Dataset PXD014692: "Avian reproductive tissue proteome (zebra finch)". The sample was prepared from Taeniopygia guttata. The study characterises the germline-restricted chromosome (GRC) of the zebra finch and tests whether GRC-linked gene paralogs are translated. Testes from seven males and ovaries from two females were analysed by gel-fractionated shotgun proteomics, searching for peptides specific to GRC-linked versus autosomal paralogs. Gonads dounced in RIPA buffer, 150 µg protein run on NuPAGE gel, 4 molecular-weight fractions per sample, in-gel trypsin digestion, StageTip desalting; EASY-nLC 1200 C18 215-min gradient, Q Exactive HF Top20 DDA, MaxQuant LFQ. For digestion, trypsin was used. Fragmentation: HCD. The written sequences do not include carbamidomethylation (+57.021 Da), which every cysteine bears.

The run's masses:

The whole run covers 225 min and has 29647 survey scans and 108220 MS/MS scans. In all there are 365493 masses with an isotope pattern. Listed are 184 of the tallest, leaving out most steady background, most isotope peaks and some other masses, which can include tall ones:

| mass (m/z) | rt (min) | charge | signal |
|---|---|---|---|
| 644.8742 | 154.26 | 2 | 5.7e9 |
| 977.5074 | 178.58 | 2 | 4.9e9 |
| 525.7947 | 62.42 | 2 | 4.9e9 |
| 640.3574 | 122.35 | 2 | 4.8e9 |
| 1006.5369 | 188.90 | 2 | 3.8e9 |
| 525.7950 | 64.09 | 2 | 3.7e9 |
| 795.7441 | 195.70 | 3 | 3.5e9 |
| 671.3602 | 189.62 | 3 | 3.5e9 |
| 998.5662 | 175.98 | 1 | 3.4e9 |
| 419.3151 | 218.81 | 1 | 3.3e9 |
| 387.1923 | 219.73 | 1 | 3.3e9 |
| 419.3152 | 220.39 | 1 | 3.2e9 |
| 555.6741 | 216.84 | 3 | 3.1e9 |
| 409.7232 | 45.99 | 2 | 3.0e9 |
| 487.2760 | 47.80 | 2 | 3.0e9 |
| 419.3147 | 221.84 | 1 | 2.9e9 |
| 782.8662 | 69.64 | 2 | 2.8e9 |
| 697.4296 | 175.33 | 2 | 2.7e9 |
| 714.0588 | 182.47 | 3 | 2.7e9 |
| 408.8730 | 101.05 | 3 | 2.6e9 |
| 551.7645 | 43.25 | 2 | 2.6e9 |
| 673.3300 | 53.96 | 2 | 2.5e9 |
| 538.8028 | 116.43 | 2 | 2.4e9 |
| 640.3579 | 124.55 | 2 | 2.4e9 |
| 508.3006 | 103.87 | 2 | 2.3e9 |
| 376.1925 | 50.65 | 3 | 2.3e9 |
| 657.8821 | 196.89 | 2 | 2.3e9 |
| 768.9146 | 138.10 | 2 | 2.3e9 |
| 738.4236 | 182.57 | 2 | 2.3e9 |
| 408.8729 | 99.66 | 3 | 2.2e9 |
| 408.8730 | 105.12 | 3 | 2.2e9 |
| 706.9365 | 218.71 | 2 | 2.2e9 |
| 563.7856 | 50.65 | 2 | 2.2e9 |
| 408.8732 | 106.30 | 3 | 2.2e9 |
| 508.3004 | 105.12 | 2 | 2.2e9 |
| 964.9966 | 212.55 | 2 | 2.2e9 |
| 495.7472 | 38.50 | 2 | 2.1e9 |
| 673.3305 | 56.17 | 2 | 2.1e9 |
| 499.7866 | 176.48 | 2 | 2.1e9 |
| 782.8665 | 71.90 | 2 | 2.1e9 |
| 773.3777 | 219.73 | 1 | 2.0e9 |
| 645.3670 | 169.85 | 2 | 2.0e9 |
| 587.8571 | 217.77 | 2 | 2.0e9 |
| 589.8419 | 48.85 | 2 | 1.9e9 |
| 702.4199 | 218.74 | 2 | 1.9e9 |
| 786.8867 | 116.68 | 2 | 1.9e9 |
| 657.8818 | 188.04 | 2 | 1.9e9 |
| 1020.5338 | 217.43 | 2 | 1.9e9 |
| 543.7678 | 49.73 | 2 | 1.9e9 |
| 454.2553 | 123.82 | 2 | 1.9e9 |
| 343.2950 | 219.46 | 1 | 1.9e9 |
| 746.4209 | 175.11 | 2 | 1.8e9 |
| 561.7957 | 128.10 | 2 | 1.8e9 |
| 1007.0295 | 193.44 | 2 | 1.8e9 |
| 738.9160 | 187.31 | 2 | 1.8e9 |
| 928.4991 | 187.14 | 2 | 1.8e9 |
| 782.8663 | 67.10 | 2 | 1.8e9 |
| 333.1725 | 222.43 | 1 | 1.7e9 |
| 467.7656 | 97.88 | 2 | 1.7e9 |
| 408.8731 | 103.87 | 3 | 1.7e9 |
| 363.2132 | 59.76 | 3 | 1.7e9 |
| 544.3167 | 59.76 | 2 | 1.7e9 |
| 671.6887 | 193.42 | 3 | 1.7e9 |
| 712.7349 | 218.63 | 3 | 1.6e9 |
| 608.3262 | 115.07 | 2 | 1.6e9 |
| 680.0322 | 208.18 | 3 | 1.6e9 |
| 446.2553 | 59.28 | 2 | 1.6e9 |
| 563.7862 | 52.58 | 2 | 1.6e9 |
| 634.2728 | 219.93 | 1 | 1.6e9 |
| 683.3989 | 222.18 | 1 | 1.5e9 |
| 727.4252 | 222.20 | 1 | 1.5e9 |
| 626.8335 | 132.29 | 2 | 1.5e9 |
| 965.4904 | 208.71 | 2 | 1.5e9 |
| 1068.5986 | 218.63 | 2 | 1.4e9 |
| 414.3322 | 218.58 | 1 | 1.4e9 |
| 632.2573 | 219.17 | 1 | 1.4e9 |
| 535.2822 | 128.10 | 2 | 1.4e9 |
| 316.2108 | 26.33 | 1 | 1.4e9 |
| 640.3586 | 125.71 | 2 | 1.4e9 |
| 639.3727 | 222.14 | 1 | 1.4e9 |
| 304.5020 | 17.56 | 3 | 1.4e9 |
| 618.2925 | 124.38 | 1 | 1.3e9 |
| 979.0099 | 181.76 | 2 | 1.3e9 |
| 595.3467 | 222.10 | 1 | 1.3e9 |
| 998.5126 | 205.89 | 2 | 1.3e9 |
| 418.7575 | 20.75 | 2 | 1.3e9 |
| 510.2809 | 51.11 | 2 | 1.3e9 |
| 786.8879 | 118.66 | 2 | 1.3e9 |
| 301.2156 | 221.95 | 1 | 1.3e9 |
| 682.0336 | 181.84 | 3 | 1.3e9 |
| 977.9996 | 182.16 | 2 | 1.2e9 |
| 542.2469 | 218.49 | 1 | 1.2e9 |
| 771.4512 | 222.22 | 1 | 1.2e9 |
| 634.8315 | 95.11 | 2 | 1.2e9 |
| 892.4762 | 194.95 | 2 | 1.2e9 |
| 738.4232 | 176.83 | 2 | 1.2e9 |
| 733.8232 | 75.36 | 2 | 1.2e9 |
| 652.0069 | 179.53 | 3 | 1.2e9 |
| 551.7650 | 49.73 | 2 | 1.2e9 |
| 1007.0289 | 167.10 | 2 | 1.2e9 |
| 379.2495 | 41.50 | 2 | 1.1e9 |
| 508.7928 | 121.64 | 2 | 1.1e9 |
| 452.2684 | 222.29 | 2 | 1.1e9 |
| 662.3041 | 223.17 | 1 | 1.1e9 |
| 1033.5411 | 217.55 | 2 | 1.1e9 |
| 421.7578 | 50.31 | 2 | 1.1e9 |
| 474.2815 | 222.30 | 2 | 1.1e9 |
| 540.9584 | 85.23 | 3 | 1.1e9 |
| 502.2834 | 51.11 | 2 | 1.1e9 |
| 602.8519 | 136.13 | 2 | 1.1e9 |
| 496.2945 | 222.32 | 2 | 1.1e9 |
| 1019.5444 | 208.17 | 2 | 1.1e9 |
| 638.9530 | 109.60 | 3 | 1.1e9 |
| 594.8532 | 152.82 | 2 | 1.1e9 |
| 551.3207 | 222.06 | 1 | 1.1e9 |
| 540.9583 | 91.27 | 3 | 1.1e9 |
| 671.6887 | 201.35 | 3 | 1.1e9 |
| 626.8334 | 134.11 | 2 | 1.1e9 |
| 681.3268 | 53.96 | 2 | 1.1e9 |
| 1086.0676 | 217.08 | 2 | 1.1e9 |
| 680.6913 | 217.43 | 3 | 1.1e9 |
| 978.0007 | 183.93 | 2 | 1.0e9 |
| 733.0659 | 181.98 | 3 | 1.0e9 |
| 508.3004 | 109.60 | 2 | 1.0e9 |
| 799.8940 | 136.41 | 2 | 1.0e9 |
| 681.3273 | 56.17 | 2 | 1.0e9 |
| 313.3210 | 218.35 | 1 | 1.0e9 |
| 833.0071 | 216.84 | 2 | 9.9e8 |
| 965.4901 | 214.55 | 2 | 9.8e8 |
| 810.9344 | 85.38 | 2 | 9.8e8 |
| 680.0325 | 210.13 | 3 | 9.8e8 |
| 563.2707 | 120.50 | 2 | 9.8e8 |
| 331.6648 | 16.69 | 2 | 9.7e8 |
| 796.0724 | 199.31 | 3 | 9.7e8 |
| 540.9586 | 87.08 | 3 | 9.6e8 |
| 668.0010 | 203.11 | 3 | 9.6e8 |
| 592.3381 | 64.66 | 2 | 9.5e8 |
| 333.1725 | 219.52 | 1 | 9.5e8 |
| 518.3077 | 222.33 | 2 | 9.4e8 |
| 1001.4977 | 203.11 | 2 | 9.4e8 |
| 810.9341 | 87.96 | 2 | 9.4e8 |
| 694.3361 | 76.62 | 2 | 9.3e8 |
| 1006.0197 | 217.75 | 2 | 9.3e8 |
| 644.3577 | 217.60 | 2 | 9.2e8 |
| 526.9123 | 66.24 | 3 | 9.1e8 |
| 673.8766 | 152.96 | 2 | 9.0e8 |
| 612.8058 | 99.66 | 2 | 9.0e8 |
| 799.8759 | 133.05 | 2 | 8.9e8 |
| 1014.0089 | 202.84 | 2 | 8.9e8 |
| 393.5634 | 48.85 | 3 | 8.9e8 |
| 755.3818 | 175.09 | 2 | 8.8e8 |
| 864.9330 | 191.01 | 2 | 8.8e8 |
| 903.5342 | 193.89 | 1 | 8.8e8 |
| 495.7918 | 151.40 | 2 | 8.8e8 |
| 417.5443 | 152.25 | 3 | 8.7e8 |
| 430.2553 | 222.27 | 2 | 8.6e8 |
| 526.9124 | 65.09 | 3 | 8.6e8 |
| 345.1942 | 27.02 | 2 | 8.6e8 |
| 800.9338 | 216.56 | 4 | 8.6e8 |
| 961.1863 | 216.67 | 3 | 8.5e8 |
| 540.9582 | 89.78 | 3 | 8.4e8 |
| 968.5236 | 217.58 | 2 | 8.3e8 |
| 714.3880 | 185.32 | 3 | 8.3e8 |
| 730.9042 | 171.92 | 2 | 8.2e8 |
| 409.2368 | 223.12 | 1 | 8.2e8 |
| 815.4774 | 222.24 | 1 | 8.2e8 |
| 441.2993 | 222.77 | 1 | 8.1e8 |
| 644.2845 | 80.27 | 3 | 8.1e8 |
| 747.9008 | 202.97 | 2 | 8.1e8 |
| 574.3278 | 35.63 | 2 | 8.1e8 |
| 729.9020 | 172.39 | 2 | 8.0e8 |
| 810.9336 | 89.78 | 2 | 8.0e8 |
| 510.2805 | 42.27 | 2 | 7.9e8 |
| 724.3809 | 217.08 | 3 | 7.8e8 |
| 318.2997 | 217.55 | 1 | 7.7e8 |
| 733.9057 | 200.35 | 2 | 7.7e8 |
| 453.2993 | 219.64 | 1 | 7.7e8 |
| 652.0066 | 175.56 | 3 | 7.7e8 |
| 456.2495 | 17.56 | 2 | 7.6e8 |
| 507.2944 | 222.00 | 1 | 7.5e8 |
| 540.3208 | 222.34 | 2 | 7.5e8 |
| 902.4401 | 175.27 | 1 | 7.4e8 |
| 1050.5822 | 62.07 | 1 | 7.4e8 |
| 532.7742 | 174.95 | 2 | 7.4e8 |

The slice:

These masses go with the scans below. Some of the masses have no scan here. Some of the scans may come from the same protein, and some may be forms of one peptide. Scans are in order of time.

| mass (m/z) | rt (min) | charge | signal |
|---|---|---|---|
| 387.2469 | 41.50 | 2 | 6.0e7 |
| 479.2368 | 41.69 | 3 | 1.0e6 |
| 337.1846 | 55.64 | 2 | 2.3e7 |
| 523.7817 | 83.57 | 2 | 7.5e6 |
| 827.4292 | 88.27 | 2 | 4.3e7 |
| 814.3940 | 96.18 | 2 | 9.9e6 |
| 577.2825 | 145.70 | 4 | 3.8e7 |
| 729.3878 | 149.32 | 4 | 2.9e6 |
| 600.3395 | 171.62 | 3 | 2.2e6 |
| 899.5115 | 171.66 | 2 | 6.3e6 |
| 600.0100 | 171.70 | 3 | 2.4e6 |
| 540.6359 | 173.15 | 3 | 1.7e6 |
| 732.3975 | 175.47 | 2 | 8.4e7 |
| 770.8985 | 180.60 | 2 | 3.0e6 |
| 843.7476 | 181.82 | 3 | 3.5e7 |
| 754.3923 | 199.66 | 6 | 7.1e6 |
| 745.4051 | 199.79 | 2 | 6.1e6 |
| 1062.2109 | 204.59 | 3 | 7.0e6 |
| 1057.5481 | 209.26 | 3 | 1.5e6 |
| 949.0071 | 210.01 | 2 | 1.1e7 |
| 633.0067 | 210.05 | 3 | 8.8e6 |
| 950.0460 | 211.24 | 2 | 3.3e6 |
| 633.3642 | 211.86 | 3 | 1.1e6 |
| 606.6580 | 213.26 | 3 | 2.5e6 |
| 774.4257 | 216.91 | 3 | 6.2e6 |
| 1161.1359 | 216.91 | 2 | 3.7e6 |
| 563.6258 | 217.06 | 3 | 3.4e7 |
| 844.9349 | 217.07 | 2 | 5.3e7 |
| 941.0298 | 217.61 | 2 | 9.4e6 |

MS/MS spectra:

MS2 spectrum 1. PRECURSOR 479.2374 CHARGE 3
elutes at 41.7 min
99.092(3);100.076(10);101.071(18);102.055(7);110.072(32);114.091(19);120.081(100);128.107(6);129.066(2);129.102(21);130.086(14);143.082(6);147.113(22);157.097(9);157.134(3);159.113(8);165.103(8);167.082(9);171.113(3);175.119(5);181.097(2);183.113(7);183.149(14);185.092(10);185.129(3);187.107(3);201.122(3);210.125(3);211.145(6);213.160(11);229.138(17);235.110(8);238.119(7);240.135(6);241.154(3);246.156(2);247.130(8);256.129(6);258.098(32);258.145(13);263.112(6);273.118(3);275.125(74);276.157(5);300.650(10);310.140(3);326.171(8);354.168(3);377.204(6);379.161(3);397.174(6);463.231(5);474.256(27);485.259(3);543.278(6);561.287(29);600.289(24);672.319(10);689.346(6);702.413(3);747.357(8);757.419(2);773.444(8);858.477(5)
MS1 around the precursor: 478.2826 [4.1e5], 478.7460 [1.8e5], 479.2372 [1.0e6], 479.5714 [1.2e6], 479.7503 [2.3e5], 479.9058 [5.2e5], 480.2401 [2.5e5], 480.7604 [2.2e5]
Peak identities: y1 +K = 147.113; y2 +E = 276.157; y3 +T = 377.204; y4 +P = 474.256; y5 +S = 561.287; y6 +Q = 689.346; b2 +HH = 275.125; b4 +PL = 485.259; b5 +D = 600.289; b5++ = 300.650; b6 +F = 747.357; y1-H2O = 129.102; y1-NH3 = 130.086; y2-H2O = 258.145; y5-H2O = 543.278; y6-NH3 = 672.319; b3-H2O = 354.168; a2 = 247.130; int(SP-CO) = 157.097; int(SP-H2O) = 167.082; int(PL-CO) = 183.149; int(SP) = 185.092; int(PL) = 211.145; int(PLD) = 326.171; int(HPLD) = 463.231; Q immonium = 101.071; E immonium = 102.055; H immonium = 110.072; F immonium = 120.081
Peptide matches:
#1 HHPLDFQSPTEK: confident

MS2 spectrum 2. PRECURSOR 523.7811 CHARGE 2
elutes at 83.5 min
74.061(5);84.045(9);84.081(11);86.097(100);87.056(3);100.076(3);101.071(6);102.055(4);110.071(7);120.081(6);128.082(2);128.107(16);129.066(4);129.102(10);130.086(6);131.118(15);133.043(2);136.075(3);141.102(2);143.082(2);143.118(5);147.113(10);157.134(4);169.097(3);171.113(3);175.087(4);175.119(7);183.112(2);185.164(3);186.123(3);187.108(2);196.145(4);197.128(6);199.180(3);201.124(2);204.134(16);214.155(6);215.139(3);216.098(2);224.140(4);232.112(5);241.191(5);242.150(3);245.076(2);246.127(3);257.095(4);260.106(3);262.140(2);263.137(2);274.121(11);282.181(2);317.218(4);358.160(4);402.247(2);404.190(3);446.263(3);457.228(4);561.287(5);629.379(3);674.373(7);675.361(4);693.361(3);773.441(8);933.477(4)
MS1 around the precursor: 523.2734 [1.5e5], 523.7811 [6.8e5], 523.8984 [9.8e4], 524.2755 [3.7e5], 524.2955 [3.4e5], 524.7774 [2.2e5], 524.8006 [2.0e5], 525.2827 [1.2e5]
Peak identities: y1 +K = 147.113; y2 +G = 204.134; y3 +I = 317.218; y4 +E = 446.263; y5 +D = 561.287; y6 +I = 674.373; y7 +V = 773.441; y8 +C = 933.477; b2 +IC = 274.121; y1-H2O = 129.102; y1-NH3 = 130.086; y2-H2O = 186.123; y2-NH3 = 187.108; a2 = 246.127; int(IG-CO) = 143.118; int(IG) = 171.113; int(CV-CO) = 232.112; int(DE) = 245.076; int(CV) = 260.106; int(IDE) = 358.160; int(VIDE) = 457.228; E-H2O immonium = 84.045; K-NH3 immonium = 84.081; L/I immonium = 86.097; E immonium = 102.055; C(cam) immonium = 133.043
Peptide matches:
#1 ICVIDEIGK: confident

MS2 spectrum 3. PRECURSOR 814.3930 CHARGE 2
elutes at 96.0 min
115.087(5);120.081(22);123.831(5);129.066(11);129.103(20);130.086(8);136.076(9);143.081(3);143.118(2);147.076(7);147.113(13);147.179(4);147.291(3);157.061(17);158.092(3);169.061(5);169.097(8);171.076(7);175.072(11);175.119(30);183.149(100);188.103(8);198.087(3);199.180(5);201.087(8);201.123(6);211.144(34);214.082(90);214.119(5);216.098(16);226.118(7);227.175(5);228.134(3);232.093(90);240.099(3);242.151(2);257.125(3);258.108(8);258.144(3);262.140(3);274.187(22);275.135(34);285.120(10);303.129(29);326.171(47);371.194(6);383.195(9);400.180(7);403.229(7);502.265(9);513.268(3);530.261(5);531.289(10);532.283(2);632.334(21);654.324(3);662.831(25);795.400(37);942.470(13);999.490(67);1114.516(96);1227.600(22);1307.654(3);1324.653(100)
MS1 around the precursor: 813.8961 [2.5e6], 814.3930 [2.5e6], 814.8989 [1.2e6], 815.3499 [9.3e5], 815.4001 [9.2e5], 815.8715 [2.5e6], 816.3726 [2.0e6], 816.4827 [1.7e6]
Peak identities: y1 +R = 175.119; y2 +V = 274.187; y3 +E = 403.229; y4 +Q = 531.289; y5 +T = 632.334; y6 +Y = 795.400; y7 +F = 942.470; y8 +G = 999.490; y9 +D = 1114.516; y10 +I = 1227.600; y11 +P = 1324.653; y11++ = 662.831; b2 +SS = 175.072; b3 +G = 232.093; b4 +A = 303.129; b5 +P = 400.180; b6 +I = 513.268; y1-NH3 = 158.092; b2-H2O = 157.061; b3-H2O = 214.082; b4-H2O = 285.120; a2 = 147.076; a4 = 275.135; int(GA) = 129.066; int(AP) = 169.097; int(PI-CO) = 183.149; int(SGA-H2O) = 198.087; int(PI) = 211.144; int(SGA) = 216.098; int(GAP) = 226.118; int(QE-H2O) = 240.099; int(QE) = 258.108; int(PID) = 326.171; int(PIDG) = 383.195; int(PIDGF) = 530.261; F immonium = 120.081; Y immonium = 136.076
Peptide matches:
#1 SSGAPIDGFYTQEVR with an M+1 precursor: confident

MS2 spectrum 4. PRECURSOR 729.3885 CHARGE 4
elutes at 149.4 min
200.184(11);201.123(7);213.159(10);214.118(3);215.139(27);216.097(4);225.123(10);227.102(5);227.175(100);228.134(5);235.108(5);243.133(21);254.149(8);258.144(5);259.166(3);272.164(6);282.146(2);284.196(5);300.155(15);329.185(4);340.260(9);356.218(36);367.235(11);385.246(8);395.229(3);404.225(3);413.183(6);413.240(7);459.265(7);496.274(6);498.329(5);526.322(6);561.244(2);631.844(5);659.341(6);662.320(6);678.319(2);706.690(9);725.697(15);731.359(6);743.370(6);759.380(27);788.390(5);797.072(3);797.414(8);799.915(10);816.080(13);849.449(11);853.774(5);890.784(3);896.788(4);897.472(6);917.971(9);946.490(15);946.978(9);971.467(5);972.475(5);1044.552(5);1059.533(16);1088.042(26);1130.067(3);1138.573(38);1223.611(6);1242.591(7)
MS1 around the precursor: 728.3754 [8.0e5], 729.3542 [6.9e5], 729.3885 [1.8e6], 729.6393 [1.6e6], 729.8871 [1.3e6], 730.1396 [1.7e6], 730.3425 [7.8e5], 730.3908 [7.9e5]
Peak identities: y4 = 459.265; y6 +AE = 659.341; y7 +E = 788.390; y11 = 1242.591; y13++ +SR = 743.370; y14++ +L = 799.915; y15++ +V = 849.449; y16++ +H = 917.971; y17++ +G = 946.490; y19++ +PE = 1059.533; y19+++ = 706.690; y20++ +G = 1088.042; y20+++ = 725.697; y21++ +T = 1138.573; y21+++ = 759.380; y22+++ +I = 797.072; y23++ +G = 1223.611; y23+++ = 816.080; y24+++ +L = 853.774; y25+++ +E = 896.788; b2 +IL = 227.175; b3 +E = 356.218; b5 +LG = 526.322; y21-NH3++ = 1130.067; a5 = 498.329; int(LS) = 201.123; int(VL) = 213.159; int(VN) = 214.118; int(IT) = 215.139; int(LE-H2O) = 225.123; int(PE) = 227.102; int(LE) = 243.133; int(ELG-H2O) = 282.146; int(LGI) = 284.196; int(ELG) = 300.155; int(GITG) = 329.185; int(LGIT) = 385.246; int(LELG) = 413.240
Peptide matches:
#1 ILELGITGPEGHVLSRPEEVEAEAVNR: confident

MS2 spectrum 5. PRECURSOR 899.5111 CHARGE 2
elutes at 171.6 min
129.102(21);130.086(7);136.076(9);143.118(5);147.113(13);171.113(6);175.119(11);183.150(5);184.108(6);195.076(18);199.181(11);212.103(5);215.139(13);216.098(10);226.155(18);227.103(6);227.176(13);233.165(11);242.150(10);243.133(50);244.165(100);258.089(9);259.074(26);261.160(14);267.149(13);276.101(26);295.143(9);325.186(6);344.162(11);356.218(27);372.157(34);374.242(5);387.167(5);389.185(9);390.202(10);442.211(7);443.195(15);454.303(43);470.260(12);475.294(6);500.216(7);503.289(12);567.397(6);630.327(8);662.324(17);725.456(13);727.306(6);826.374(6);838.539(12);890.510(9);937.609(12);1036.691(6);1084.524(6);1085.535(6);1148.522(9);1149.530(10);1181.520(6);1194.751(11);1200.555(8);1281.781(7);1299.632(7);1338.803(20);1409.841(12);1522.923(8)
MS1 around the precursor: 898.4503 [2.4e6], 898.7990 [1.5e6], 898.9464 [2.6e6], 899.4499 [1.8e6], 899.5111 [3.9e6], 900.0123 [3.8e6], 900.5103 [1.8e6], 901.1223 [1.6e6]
Peak identities: y1 +K = 147.113; y2 +P = 244.165; y4 +PI = 454.303; y7 +GTI = 725.456; y8 +L = 838.539; y9 +V = 937.609; y12 +GTV = 1194.751; y13 +S = 1281.781; y14 +G = 1338.803; y15 +A = 1409.841; y16 +L = 1522.923; b2 +QM(ox) = 276.101; b3 +L = 389.185; y1-H2O = 129.102; y1-NH3 = 130.086; y2-H2O = 226.155; b2-CH4SO = 212.103; b2-H2O = 258.089; b2-NH3 = 259.074; b3-CH4SO = 325.186; b3-NH3 = 372.157; b4-H2O = 442.211; b4-NH3 = 443.195; b5-NH3 = 500.216; precursor-H2O++ = 890.510; int(LG-CO) = 143.118; int(LG) = 171.113; int(TI) = 215.139; int(AGS) = 216.098; int(LAG) = 242.150
Peptide matches:
#1 QM(ox)LAGSGTVVLGTIPIPK: confident

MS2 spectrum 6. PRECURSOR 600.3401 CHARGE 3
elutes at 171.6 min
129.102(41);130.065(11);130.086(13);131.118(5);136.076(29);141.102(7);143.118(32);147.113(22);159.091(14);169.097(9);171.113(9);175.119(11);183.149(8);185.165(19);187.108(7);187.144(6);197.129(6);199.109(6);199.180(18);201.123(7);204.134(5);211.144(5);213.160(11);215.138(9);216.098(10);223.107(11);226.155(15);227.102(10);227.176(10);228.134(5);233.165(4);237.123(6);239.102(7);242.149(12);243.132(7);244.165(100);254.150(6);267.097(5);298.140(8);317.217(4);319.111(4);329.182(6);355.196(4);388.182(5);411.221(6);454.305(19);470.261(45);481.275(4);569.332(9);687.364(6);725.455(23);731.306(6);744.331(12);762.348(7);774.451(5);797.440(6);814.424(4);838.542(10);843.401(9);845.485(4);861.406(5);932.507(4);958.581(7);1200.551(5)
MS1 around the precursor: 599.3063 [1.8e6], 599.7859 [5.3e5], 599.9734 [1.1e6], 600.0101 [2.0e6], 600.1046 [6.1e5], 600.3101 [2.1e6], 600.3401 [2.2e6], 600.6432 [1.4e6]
Peak identities: y1 +K = 147.113; y2 +P = 244.165; y4 +PI = 454.305; y7 +GTI = 725.455; y8 +L = 838.542; b8 = 762.348; b9 +V = 861.406; y1-H2O = 129.102; y1-NH3 = 130.086; y2-H2O = 226.155; b8-H2O = 744.331; b9-H2O = 843.401; int(AGS) = 216.098; int(LAG) = 242.149; int(LAGS) = 329.182
Peptide matches:
#1 QM(ox)LAGSGTVVLGTIPIPK with an M+1 precursor: fairly confident

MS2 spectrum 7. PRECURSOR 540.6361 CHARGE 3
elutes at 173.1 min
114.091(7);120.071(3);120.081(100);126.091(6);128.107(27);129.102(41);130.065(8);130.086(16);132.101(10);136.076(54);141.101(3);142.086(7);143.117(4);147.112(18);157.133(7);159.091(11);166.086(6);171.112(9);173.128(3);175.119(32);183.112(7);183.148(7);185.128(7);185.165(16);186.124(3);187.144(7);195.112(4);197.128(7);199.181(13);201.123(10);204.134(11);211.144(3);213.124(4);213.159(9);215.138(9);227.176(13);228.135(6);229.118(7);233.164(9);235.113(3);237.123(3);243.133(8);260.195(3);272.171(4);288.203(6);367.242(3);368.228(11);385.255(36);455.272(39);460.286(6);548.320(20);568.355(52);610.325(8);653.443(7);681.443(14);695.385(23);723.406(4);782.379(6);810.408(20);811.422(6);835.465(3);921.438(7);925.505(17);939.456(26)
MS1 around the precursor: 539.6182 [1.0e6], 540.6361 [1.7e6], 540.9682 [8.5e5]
Peak identities: y1 +R = 175.119; y2 +I = 288.203; y3 +P = 385.255; y4 +Y = 548.320; y5 +F = 695.385; y6 +D = 810.408; y7 +E = 939.456; b4 = 455.272; b5 +L = 568.355; b6 +L = 681.443; b8 +ED = 925.505; y3-H2O = 367.242; y3-NH3 = 368.228; y7-H2O = 921.438; a6 = 653.443; int(IG-CO) = 143.117; int(IG) = 171.112; int(PI-CO) = 183.148; int(LL-CO) = 199.181; int(PI) = 211.144; int(LE-CO) = 215.138; int(LL) = 227.176; int(LE) = 243.133; F immonium = 120.081; Y immonium = 136.076
Peptide matches:
#1 RIGQLLEDFYPIR: confident

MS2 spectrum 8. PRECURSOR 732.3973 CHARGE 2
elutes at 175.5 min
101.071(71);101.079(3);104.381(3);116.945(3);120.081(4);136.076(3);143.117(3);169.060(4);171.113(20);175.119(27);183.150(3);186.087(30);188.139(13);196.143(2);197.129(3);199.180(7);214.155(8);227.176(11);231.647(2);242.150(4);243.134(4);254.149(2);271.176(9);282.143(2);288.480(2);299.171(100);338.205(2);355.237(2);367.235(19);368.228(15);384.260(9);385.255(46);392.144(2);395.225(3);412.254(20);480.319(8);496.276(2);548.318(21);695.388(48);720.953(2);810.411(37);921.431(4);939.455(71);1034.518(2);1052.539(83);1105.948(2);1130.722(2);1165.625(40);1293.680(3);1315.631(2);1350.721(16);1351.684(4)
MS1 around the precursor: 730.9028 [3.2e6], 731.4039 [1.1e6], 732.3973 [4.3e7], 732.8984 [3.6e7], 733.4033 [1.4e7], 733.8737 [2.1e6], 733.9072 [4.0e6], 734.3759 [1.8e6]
Against scan 7, the neutral mass is about 156.11 Da lighter. Recurring here: that scan's y1, y3, y4, y5, y6 and y7. Shifted by that mass: scan 7's b4 to 299.171 (b3 here), b5 to 412.254 (b4 here).
Peak identities: y1 +R = 175.119; y3 +PI = 385.255; y4 +Y = 548.318; y5 +F = 695.388; y6 +D = 810.411; y7 +E = 939.455; y8 +L = 1052.539; y9 +L = 1165.625; y10 +Q = 1293.680; b2 +IG = 171.113; b3 +Q = 299.171; b4 +L = 412.254; y3-NH3 = 368.228; b3-NH3 = 282.143; b4-NH3 = 395.225; a2 = 143.117; a3 = 271.176; a4 = 384.260; int(GQ) = 186.087; int(LL-CO) = 199.180; int(QL-CO) = 214.155; int(LL) = 227.176; int(QL) = 242.150; int(LE) = 243.134; int(EDF) = 392.144; Q immonium = 101.071; F immonium = 120.081; Y immonium = 136.076
Peptide matches:
#1 IGQLLEDFYPIR: confident

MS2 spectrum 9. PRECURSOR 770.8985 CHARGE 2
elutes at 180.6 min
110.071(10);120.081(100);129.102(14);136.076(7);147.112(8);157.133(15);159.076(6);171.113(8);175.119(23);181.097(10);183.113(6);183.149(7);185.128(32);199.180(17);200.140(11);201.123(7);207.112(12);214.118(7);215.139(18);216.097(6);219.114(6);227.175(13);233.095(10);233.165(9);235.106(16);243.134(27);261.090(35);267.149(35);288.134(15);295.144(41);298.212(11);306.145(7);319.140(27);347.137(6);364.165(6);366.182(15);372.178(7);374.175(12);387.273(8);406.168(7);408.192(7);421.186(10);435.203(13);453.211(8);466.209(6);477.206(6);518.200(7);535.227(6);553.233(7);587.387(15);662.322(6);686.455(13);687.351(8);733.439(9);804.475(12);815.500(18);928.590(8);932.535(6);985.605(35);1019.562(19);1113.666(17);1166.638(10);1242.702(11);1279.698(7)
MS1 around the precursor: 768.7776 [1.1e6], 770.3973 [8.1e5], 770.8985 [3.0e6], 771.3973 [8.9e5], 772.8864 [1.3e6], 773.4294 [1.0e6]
Peak identities: y1 +R = 175.119; y6 = 733.439; y7 +A = 804.475; y8 +Q = 932.535; y9 +S = 1019.562; y10 +F = 1166.638; y11 +L = 1279.698; b2 +ME = 261.090; b3 +L = 374.175; a2 = 233.095; F immonium = 120.081
Peptide matches:
#1 MELFSQAFIQAVR with an M+1 precursor: fairly confident

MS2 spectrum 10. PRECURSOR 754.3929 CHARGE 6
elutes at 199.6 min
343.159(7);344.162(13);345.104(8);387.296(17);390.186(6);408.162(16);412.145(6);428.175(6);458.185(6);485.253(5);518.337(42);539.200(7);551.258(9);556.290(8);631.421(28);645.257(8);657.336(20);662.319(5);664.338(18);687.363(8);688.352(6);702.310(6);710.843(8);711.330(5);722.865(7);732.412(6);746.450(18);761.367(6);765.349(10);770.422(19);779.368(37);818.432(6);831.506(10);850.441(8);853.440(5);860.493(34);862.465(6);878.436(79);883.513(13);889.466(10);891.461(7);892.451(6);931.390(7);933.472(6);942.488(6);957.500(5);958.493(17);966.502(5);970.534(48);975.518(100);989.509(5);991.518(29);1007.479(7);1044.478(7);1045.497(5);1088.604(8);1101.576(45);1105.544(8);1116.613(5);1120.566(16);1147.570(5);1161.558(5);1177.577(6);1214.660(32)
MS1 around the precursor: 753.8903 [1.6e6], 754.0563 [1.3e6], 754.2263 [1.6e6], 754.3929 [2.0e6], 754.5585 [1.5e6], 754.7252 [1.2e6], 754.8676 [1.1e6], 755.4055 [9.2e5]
Peak identities: no assignments
Peptide matches: unidentified

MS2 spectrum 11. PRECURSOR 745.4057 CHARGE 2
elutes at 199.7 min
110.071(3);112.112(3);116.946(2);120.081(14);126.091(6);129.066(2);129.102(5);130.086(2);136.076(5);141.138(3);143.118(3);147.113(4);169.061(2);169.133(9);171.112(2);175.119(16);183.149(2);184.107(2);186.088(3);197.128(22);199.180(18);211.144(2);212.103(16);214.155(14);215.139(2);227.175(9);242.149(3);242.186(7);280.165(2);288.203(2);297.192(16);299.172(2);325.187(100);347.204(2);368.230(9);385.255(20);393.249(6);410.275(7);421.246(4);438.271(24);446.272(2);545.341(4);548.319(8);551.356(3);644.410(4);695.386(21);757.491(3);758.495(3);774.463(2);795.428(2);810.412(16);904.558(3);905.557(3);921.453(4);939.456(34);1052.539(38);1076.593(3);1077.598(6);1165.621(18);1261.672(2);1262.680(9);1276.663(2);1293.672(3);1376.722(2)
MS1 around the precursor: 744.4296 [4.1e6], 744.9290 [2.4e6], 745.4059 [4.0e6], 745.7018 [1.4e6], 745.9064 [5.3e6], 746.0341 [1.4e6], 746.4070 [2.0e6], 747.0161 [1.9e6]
Compared with scan 8, this peptide measures about 26.02 Da heavier. Recurring here: that scan's y3, y4, y5, y6, y7, y8, y9 and y10. Moved by the same mass: that scan's b2 to 197.128, b3 to 325.187, b4 to 438.271.
Peak identities: y1 +R = 175.119; y2 +I = 288.203; y3 +P = 385.255; y4 +Y = 548.319; y5 +F = 695.386; y6 +D = 810.412; y7 +E = 939.456; y8 +L = 1052.539; y9 +L = 1165.621; y10 +Q = 1293.672; b2 +(+26)-IG = 197.128; b3 +Q = 325.187; b4 +L = 438.271; b5 +L = 551.356; b7 +ED = 795.428; y3-NH3 = 368.230; y7-H2O = 921.453; y10-NH3 = 1276.663; b4-NH3 = 421.246; a1 = 112.112; a2 = 169.133; a3 = 297.192; a4 = 410.275; int(PI-CO) = 183.149; int(GQ) = 186.088; int(LL-CO) = 199.180; int(PI) = 211.144; int(QL-CO) = 214.155; int(LL) = 227.175; int(QL) = 242.149; int(GQL) = 299.172; F immonium = 120.081; Y immonium = 136.076
Peptide matches:
#1 (+26)-IGQLLEDFYPIR: leaning

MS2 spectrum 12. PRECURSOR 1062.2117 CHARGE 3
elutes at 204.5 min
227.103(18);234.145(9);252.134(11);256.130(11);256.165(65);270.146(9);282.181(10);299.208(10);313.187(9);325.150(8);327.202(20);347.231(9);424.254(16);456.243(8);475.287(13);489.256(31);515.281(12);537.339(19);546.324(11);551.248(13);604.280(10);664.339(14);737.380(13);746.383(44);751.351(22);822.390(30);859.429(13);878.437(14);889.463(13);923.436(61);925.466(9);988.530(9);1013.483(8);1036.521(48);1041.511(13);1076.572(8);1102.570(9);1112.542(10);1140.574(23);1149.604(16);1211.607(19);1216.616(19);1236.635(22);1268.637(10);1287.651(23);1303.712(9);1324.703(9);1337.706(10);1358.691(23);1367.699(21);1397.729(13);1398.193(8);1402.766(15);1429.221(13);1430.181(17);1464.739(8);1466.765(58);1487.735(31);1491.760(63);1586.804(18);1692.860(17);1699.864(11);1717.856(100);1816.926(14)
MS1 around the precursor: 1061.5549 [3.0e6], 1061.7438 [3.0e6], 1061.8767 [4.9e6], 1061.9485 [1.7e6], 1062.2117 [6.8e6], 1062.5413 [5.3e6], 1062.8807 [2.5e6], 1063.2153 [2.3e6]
Peak identities: y3 +QWR = 489.256; y4 +D = 604.280; y5 +F = 751.351; y6 +A = 822.390; y7 +T = 923.436; y8 +L = 1036.521; y9 +L = 1149.604; y10 +S = 1236.635; y13 +PGT = 1491.760; y13++ = 746.383; y15 +PE = 1717.856; y15++ = 859.429; y16 +V = 1816.926; y26++ = 1429.221; y27++ +A = 1464.739; b3 +AAL = 256.165; b4 +A = 327.202; b13 = 1268.637; b14 +V = 1367.699; b15 +V = 1466.765; b17 +PE = 1692.860; y13-H2O++ = 737.380; b15-CH4SO = 1402.766; a4 = 299.208; int(PE) = 227.103; int(PGT) = 256.130; int(ALAG) = 313.187; int(PGTSL) = 456.243
Peptide matches:
#1 AALAGGTTM(ox)IIDHVVPEPGTSLLTAFDQWR with an M+1 precursor: fairly confident

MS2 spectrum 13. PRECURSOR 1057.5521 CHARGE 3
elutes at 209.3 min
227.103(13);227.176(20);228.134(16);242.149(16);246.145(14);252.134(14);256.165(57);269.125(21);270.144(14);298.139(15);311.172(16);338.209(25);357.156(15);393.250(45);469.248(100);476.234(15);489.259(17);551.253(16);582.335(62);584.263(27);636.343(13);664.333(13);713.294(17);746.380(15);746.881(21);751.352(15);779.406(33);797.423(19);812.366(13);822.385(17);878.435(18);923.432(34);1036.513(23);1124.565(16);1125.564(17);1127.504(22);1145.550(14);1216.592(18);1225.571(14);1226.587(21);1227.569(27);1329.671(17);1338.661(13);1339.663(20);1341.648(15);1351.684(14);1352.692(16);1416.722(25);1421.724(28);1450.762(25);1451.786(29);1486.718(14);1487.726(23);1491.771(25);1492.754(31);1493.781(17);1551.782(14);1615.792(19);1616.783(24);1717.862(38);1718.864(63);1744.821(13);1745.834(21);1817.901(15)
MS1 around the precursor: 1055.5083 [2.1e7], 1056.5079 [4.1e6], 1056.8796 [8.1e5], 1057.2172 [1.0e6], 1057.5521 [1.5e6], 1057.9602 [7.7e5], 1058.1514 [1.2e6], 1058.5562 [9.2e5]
Peak identities: y3 +QWR = 489.259; y5 +FD = 751.352; y6 +A = 822.385; y7 +T = 923.432; y8 +L = 1036.513; y13 = 1491.771; y13++ = 746.380; y15 +PE = 1717.862; b3 +AAL = 256.165; b14 = 1351.684; b15 +V = 1450.762; y13++ isotope = 746.881; b14 isotope = 1352.692; y15 isotope = 1718.864
Peptide matches:
#1 AALAGGTTMIIDHVVPEPGTSLLTAFDQWR with an M+3 precursor: fairly confident

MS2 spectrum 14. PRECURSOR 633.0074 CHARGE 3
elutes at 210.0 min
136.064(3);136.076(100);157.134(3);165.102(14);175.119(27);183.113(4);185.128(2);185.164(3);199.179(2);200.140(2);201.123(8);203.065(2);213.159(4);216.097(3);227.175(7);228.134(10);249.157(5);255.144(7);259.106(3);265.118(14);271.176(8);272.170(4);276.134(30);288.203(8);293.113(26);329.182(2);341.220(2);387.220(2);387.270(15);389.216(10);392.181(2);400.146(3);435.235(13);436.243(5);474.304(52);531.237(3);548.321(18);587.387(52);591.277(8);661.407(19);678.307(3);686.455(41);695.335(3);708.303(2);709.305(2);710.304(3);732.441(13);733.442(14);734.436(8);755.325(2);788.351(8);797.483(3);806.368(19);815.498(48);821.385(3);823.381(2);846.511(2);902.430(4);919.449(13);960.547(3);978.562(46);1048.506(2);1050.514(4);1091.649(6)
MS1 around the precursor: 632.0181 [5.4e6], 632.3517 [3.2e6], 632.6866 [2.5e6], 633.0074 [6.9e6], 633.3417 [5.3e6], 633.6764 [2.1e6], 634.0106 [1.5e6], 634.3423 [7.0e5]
Peak identities: y1 +R = 175.119; y2 +I = 288.203; y3 +V = 387.270; y4 +S = 474.304; y5 +L = 587.387; y6 +V = 686.455; y7 +E = 815.498; y8 +Y = 978.562; y9 +I = 1091.649; b2 +FQ = 276.134; b3 +L = 389.216; b5 +SD = 591.277; b6 +S = 678.307; b7 +Q = 806.368; b8 +I = 919.449; y2-NH3 = 271.176; y7-H2O = 797.483; y8-H2O = 960.547; b2-NH3 = 259.106; b7-H2O = 788.351; b8-NH3 = 902.430; int(VL-CO) = 185.164; int(SD) = 203.065; int(VL) = 213.159; int(SQ) = 216.097; int(YE-CO) = 265.118; int(YE) = 293.113; int(QLS) = 329.182; int(YEV) = 392.181; Y immonium = 136.076
Peptide matches:
#1 FQLSDSQIYEVLSVIR: confident
Likely co-fragmented peptide: LSSM(ox)CLLLNLALLYPR [z=3] - b2 = 201.123; y2 = 272.170; y3 = 435.235; y4 = 548.321; y5 = 661.407; b6 = 708.303; y6 = 732.441; b7 = 821.385

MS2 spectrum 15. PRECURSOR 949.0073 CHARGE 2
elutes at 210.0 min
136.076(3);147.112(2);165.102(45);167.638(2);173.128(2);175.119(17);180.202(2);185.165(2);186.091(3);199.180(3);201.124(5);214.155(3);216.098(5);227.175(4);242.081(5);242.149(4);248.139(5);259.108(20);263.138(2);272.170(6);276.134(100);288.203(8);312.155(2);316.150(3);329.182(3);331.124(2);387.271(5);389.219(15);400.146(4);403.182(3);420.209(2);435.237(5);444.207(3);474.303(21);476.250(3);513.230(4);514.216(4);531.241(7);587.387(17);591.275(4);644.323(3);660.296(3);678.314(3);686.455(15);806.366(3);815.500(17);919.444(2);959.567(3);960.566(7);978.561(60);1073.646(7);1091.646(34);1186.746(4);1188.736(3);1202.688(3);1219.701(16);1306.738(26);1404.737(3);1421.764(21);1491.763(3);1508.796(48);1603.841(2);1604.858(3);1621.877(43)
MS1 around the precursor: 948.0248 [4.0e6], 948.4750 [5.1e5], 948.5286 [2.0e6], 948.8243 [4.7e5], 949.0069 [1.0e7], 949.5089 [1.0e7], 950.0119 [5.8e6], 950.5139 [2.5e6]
The same neutral mass as scan 14, in a different charge state and at about the same time. Recurring here: scan 14's y2, y3, y4, y5, y6, y7, y8 and y9.
Peak identities: y1 +R = 175.119; y2 +I = 288.203; y3 +V = 387.271; y4 +S = 474.303; y5 +L = 587.387; y6 +V = 686.455; y7 +E = 815.500; y8 +Y = 978.561; y9 +I = 1091.646; y10 +Q = 1219.701; y11 +S = 1306.738; y12 +D = 1421.764; y13 +S = 1508.796; y14 +L = 1621.877; b2 +FQ = 276.134; b3 +L = 389.219; b4 +S = 476.250; b5 +D = 591.275; b6 +S = 678.314; b7 +Q = 806.366; b8 +I = 919.444; y12-NH3 = 1404.737; y13-NH3 = 1491.763; y14-NH3 = 1604.858; b2-NH3 = 259.108; b6-H2O = 660.296; a2 = 248.139; int(LS-CO) = 173.128; int(LS) = 201.124; int(QL-CO) = 214.155; int(SQ) = 216.098; int(QL) = 242.149; int(LSD) = 316.150; int(QLS) = 329.182; int(DSQ) = 331.124; int(LSDS) = 403.182; int(QLSD) = 444.207; Y immonium = 136.076
Peptide matches:
#1 FQLSDSQIYEVLSVIR: confident

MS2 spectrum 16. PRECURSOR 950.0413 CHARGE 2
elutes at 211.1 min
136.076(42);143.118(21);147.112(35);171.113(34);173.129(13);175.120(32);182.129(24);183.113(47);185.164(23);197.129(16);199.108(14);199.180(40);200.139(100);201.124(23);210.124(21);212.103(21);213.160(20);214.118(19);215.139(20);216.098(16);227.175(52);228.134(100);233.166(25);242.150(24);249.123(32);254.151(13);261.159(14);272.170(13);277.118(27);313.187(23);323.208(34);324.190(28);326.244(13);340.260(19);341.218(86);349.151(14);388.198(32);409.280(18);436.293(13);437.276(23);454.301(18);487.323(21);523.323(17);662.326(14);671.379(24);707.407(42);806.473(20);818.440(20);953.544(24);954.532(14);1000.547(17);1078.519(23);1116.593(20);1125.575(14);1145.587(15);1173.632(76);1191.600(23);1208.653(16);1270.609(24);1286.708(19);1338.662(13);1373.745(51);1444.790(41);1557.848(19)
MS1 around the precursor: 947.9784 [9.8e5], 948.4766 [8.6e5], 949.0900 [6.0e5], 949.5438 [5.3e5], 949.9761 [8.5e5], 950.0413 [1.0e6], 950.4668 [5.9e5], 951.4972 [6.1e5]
Peak identities: y1 +K = 147.112; y4 +QLV = 487.323; y6 +GY = 707.407; y7 +V = 806.473; y8 +F = 953.544; y9 +Y = 1116.593; y10 +G = 1173.632; y11 +L = 1286.708; y12 +S = 1373.745; y13 +A = 1444.790; y14 +L = 1557.848; b2 +QV = 228.134; b3 +L = 341.218; b4 +L = 454.301; b2-H2O = 210.124; b3-H2O = 323.208; b3-NH3 = 324.190; b4-H2O = 436.293; b4-NH3 = 437.276; a2 = 200.139; int(LG-CO) = 143.118; int(LG) = 171.113; int(SL-CO) = 173.129; int(SL-H2O) = 183.113; int(VL-CO) = 185.164; int(LL-CO) = 199.180; int(SL) = 201.124; int(VL) = 213.160; int(LL) = 227.175; int(QL) = 242.150; int(VLL) = 326.244; int(GYQ) = 349.151; Y immonium = 136.076
Peptide matches:
#1 QVLLASLGYFVGYQLVK with an M+1 precursor: confident

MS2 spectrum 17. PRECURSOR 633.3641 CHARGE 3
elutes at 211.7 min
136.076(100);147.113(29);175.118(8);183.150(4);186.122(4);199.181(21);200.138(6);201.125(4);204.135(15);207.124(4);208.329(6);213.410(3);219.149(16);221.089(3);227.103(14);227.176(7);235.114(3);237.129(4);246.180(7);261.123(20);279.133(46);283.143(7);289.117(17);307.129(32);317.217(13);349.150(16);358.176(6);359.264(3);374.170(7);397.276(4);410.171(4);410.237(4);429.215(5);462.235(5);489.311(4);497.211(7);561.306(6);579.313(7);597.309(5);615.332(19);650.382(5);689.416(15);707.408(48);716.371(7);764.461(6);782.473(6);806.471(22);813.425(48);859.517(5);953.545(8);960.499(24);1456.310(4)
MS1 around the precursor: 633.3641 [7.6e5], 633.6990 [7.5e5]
Peak identities: y1 +K = 147.113; y2 +V = 246.180; y3 +L = 359.264; y5 +YQ = 650.382; y6 +G = 707.408; y7 +V = 806.471; y8 +F = 953.545; b8 = 782.473; b8-H2O = 764.461; a2 = 200.138; int(GYQ) = 349.150; int(VLLA) = 397.276; int(GYQL) = 462.235; Y immonium = 136.076
Peptide matches:
#1 QVLLASLGYFVGYQLVK: confident

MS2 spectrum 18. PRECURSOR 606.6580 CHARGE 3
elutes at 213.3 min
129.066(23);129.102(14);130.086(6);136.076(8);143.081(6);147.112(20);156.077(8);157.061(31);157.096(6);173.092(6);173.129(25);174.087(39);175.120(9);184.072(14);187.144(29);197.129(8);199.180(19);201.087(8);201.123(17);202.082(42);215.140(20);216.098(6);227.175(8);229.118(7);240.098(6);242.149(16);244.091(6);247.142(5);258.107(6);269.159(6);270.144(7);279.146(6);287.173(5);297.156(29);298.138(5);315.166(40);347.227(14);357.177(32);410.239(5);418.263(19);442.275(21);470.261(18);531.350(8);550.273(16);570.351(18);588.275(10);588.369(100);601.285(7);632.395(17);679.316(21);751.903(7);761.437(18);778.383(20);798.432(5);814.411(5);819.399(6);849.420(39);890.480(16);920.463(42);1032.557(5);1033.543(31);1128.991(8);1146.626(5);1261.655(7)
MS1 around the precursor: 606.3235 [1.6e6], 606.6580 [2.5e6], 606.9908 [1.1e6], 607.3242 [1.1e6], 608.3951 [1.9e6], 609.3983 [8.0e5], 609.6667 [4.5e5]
Peak identities: y1 +K = 147.112; y4 +SCR = 550.273; y5 +E = 679.316; y6 +V = 778.383; y7 +A = 849.420; y8 +A = 920.463; y9 +L = 1033.543; y10 +I = 1146.626; y11 +D = 1261.655; y13++ +LQ = 751.903; b2 +NS = 202.082; b3 +I = 315.166; y1-H2O = 129.102; y1-NH3 = 130.086; b2-H2O = 184.072; b3-H2O = 297.156; b3-NH3 = 298.138; b4-H2O = 410.239; a2 = 174.087; a3 = 287.173; int(AAV) = 242.149; int(LQD) = 357.177; int(ILQD) = 470.261
Peptide matches:
#1 NSILQDILAAVESCRK with an M+1 precursor: confident

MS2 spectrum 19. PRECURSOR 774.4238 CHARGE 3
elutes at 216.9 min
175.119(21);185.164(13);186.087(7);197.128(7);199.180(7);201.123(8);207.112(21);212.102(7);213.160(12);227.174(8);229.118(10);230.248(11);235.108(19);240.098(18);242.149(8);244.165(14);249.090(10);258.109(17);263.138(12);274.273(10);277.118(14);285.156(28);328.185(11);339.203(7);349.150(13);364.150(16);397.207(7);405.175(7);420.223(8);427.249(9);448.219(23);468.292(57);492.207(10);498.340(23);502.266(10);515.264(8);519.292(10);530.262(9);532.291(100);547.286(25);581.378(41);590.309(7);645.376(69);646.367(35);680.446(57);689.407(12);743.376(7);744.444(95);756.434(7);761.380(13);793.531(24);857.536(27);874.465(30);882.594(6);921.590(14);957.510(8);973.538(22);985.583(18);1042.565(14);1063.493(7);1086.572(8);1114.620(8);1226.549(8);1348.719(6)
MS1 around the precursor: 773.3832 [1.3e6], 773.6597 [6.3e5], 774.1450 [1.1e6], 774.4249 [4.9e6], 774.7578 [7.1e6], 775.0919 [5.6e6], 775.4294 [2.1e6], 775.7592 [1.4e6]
Peak identities: y1 +R = 175.119; y4 +PM(ox)L = 532.291; y5 +L = 645.376; y6 +V = 744.444; y7 +L = 857.536; y8 +Q = 985.583; y9 +E = 1114.620; y11 +SF = 1348.719; b3 +VGQ = 285.156; b4 +Y = 448.219; b5 +V = 547.286; b7 +VD = 761.380; b8 +L = 874.465; b9 +V = 973.538; y4-CH4SO = 468.292; y4-NH3 = 515.264; y5-CH4SO = 581.378; y6-CH4SO = 680.446; y7-CH4SO = 793.531; y8-CH4SO = 921.590; b5-NH3 = 530.262; b7-H2O = 743.376; b10-H2O = 1042.565; a4 = 420.223; a5 = 519.292; int(LV-CO) = 185.164; int(GQ) = 186.087; int(DL-CO) = 201.123; int(SF-CO) = 207.112; int(LV) = 213.160; int(DL) = 229.118; int(SF) = 235.108; int(EQ-H2O) = 240.098; int(QL) = 242.149; int(EQ) = 258.109; int(YV) = 263.138; int(FE) = 277.118; int(VDL) = 328.185; int(GQY) = 349.150; int(SFE) = 364.150; int(FEQ) = 405.175; int(SFEQ) = 492.207
Peptide matches:
#1 VGQYVVDLVSFEQLVLPM(ox)LR: confident

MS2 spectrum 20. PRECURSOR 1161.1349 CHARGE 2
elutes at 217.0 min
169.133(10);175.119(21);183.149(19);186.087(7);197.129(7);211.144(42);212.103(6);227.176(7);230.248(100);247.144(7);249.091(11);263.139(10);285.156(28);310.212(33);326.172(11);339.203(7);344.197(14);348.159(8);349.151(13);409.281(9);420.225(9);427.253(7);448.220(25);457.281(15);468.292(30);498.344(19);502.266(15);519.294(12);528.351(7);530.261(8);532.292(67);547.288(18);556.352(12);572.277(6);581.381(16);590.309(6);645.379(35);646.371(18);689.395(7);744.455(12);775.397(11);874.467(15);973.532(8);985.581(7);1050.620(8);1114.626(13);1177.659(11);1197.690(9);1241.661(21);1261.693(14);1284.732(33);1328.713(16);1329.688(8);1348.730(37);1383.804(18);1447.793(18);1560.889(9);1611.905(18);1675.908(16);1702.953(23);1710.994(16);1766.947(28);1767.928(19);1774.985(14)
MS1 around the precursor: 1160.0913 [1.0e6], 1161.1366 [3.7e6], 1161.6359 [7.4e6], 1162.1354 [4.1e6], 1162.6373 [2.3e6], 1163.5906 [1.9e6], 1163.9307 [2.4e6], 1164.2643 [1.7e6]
The same neutral mass as scan 19, at another charge and at about the same time. The peaks in common include scan 19's b9, y1, y4, y5, y6, y8, y9 and y11.
Peak identities: y1 +R = 175.119; y4 +PM(ox)L = 532.292; y5 +L = 645.379; y6 +V = 744.455; y8 +QL = 985.581; y9 +E = 1114.626; y10 +F = 1261.693; y11 +S = 1348.730; y12 +V = 1447.793; y13 +L = 1560.889; y14 +D = 1675.908; y15 +V = 1774.985; b3 +VGQ = 285.156; b4 +Y = 448.220; b5 +V = 547.288; b8 +VDL = 874.467; b9 +V = 973.532; y4-CH4SO = 468.292; y5-CH4SO = 581.381; y11-CH4SO = 1284.732; y12-CH4SO = 1383.804; y14-CH4SO = 1611.905; b5-NH3 = 530.261; a4 = 420.225; a5 = 519.294; int(VLP) = 310.212; int(GQY) = 349.151; int(VVDL) = 427.253
Peptide matches:
#1 VGQYVVDLVSFEQLVLPM(ox)LR: confident

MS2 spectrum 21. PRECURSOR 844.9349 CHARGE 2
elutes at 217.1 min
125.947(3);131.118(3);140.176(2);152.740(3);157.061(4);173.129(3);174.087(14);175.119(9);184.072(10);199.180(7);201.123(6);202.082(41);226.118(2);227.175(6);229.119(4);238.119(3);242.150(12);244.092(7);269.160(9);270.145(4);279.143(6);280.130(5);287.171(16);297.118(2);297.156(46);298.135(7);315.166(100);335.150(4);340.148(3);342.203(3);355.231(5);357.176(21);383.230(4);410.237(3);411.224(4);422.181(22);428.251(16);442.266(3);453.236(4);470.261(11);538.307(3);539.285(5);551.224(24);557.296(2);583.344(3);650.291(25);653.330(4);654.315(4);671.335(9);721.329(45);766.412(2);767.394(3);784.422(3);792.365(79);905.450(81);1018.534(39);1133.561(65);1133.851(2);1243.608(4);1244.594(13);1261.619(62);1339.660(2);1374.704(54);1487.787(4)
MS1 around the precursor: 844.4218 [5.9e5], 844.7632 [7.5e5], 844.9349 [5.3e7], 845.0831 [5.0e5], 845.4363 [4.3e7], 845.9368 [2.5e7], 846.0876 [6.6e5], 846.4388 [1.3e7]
Peak identities: y1 +R = 175.119; y2 +C = 335.150; y3 +S = 422.181; y4 +E = 551.224; y5 +V = 650.291; y6 +A = 721.329; y7 +A = 792.365; y8 +L = 905.450; y9 +I = 1018.534; y10 +D = 1133.561; y11 +Q = 1261.619; y12 +L = 1374.704; y13 +I = 1487.787; b2 +NS = 202.082; b3 +I = 315.166; b4 +L = 428.251; b6 +QD = 671.335; b7 +I = 784.422; y11-H2O = 1243.608; y11-NH3 = 1244.594; b2-H2O = 184.072; b3-H2O = 297.156; b4-H2O = 410.237; b4-NH3 = 411.224; b5-NH3 = 539.285; b6-H2O = 653.330; b6-NH3 = 654.315; b7-H2O = 766.412; b7-NH3 = 767.394; a2 = 174.087; a3 = 287.171; int(SI-CO) = 173.129; int(IL-CO) = 199.180; int(SI) = 201.123; int(IL) = 227.175; int(DI) = 229.119; int(LQ) = 242.150; int(QD) = 244.092; int(DIL) = 342.203; int(ILQ) = 355.231; int(LQD) = 357.176; int(SILQ) = 442.266; int(ILQD) = 470.261
Peptide matches:
#1 NSILQDILAAVESCR: confident

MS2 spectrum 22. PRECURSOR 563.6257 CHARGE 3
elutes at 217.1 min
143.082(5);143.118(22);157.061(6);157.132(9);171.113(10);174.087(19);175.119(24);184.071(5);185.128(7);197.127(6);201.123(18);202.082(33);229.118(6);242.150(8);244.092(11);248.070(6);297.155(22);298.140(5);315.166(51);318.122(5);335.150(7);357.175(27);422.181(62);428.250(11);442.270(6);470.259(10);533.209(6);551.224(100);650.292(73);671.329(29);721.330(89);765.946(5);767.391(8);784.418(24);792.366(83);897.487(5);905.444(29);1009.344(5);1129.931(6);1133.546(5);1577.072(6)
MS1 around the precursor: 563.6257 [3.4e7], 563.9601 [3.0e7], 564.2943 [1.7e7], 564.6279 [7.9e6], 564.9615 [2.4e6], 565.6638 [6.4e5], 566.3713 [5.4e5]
Same neutral mass as scan 21, in a different charge state and at about the same time. Shared peaks include that scan's y1, y2, y3, y4, y5, y6, y7 and y8.
Peak identities: y1 +R = 175.119; y2 +C = 335.150; y3 +S = 422.181; y4 +E = 551.224; y5 +V = 650.292; y6 +A = 721.330; y7 +A = 792.366; y8 +L = 905.444; b2 +NS = 202.082; b3 +I = 315.166; b4 +L = 428.250; b6 +QD = 671.329; b7 +I = 784.418; y2-NH3 = 318.122; y4-H2O = 533.209; b2-H2O = 184.071; b3-H2O = 297.155; b3-NH3 = 298.140; b7-NH3 = 767.391; a2 = 174.087; int(AA) = 143.082; int(AV-CO) = 143.118; int(LA-CO) = 157.132; int(AV) = 171.113; int(LA) = 185.128; int(SI) = 201.123; int(DI) = 229.118; int(LQ) = 242.150; int(QD) = 244.092; int(SC) = 248.070; int(LQD) = 357.175; int(ILQD) = 470.259
Peptide matches:
#1 NSILQDILAAVESCR: confident

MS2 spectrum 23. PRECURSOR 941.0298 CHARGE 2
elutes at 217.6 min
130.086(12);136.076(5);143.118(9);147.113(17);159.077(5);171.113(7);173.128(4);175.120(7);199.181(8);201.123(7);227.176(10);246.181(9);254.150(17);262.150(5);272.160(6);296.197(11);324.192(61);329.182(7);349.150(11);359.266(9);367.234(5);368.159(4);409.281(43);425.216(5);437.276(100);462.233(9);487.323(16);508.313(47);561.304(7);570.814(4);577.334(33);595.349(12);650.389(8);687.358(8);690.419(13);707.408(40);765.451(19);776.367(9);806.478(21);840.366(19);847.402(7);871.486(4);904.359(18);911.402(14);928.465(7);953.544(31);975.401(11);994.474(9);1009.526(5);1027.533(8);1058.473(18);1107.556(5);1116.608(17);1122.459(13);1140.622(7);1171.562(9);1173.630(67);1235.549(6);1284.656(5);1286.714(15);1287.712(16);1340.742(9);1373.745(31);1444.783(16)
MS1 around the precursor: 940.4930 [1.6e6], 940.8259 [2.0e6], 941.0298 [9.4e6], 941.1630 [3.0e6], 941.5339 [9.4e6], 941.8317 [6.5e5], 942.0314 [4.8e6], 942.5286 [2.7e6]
Compared with scan 17, this peptide measures about 17.03 Da lighter. The peaks in common include that scan's y1, y2, y3, y5, y6, y7 and y8. Shifted by that mass: scan 17's b8 to 765.451.
Peak identities: y1 +K = 147.113; y2 +V = 246.181; y3 +L = 359.266; y4 +Q = 487.323; y5 +Y = 650.389; y6 +G = 707.408; y7 +V = 806.478; y8 +F = 953.544; y9 +Y = 1116.608; y10 +G = 1173.630; y11 +L = 1286.714; y12 +S = 1373.745; y13 +A = 1444.783; b3 +(pyro)-QVL = 324.192; b4 +L = 437.276; b5 +A = 508.313; b6 +S = 595.349; b8 +LG = 765.451; y1-NH3 = 130.086; b6-H2O = 577.334; b7-H2O = 690.419; a3 = 296.197; a4 = 409.281; int(LG-CO) = 143.118; int(AS) = 159.077; int(LG) = 171.113; int(SL-CO) = 173.128; int(LL-CO) = 199.181; int(SL) = 201.123; int(LL) = 227.176; int(LAS-H2O) = 254.150; int(LAS) = 272.160; int(ASLG) = 329.182; int(GYQ) = 349.150; int(GYF) = 368.159; int(GYQL) = 462.233; Y immonium = 136.076; y11 isotope = 1287.712
Peptide matches:
#1 (pyro)-QVLLASLGYFVGYQLVK: confident

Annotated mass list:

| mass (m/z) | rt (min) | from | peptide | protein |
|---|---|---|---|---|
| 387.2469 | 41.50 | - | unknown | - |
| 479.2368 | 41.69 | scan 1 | HHPLDFQSPTEK | NDUFC2 |
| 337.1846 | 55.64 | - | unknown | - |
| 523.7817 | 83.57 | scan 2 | ICVIDEIGK | AAA+ ATPase domain-containing protein (B5FYX0) |
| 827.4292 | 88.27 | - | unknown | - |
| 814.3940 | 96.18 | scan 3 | SSGAPIDGFYTQEVR with an M+1 precursor | AAA+ ATPase domain-containing protein (B5FYX0) |
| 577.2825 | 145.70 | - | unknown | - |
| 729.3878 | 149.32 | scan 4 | ILELGITGPEGHVLSRPEEVEAEAVNR | DPYSL2 |
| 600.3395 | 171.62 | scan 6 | QM(ox)LAGSGTVVLGTIPIPK with an M+1 precursor | AAA+ ATPase domain-containing protein (B5FYX0) |
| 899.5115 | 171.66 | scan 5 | QM(ox)LAGSGTVVLGTIPIPK | AAA+ ATPase domain-containing protein (B5FYX0) |
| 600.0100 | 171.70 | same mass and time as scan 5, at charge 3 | QM(ox)LAGSGTVVLGTIPIPK | AAA+ ATPase domain-containing protein (B5FYX0) |
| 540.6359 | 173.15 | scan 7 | RIGQLLEDFYPIR | NDUFC2 |
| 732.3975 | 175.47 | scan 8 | IGQLLEDFYPIR | NDUFC2 |
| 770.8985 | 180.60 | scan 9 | MELFSQAFIQAVR with an M+1 precursor | a variant or close relative of AAA+ ATPase domain-containing protein (B5FYX0) |
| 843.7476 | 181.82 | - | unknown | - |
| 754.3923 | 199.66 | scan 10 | unknown | - |
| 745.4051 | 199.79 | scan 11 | (+26)-IGQLLEDFYPIR (uncertain) | NDUFC2, if the peptide is right |
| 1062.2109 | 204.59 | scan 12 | AALAGGTTM(ox)IIDHVVPEPGTSLLTAFDQWR with an M+1 precursor | DPYSL2 |
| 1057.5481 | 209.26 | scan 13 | AALAGGTTMIIDHVVPEPGTSLLTAFDQWR with an M+3 precursor | DPYSL2 |
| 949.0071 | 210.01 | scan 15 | FQLSDSQIYEVLSVIR | DPYSL2 |
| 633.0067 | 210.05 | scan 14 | FQLSDSQIYEVLSVIR | DPYSL2 |
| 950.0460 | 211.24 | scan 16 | QVLLASLGYFVGYQLVK with an M+1 precursor | NDUFC2 |
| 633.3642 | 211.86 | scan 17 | QVLLASLGYFVGYQLVK | NDUFC2 |
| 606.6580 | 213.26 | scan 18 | NSILQDILAAVESCRK with an M+1 precursor | AAA+ ATPase domain-containing protein (B5FYX0) |
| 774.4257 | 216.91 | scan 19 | VGQYVVDLVSFEQLVLPM(ox)LR | AAA+ ATPase domain-containing protein (B5FYX0) |
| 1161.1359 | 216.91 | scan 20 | VGQYVVDLVSFEQLVLPM(ox)LR | AAA+ ATPase domain-containing protein (B5FYX0) |
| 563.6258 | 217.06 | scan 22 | NSILQDILAAVESCR | AAA+ ATPase domain-containing protein (B5FYX0) |
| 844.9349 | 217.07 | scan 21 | NSILQDILAAVESCR | AAA+ ATPase domain-containing protein (B5FYX0) |
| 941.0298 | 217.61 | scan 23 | (pyro)-QVLLASLGYFVGYQLVK | NDUFC2 |

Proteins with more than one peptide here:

- Scans 1, 7, 8, 16, 17 and 23: 4 peptides of NADH dehydrogenase [ubiquinone] 1 subunit C2 (NDUFC2, B5FXS8). These scans cover residues 51-67, 86-97 and 99-111 of its 111 residues. Scan 11 may belong here too.
- Scans 2, 3, 5, 6, 9, 18, 19, 20, 21 and 22: 7 peptides of AAA+ ATPase domain-containing protein (B5FYX0) or of its close relatives.
- Scans 4, 12, 13, 14 and 15: 3 peptides of Dihydropyrimidinase-related protein 2 (DPYSL2, H0Z199). These scans cover residues 262-291, 341-356 and 379-405 of its 739 residues.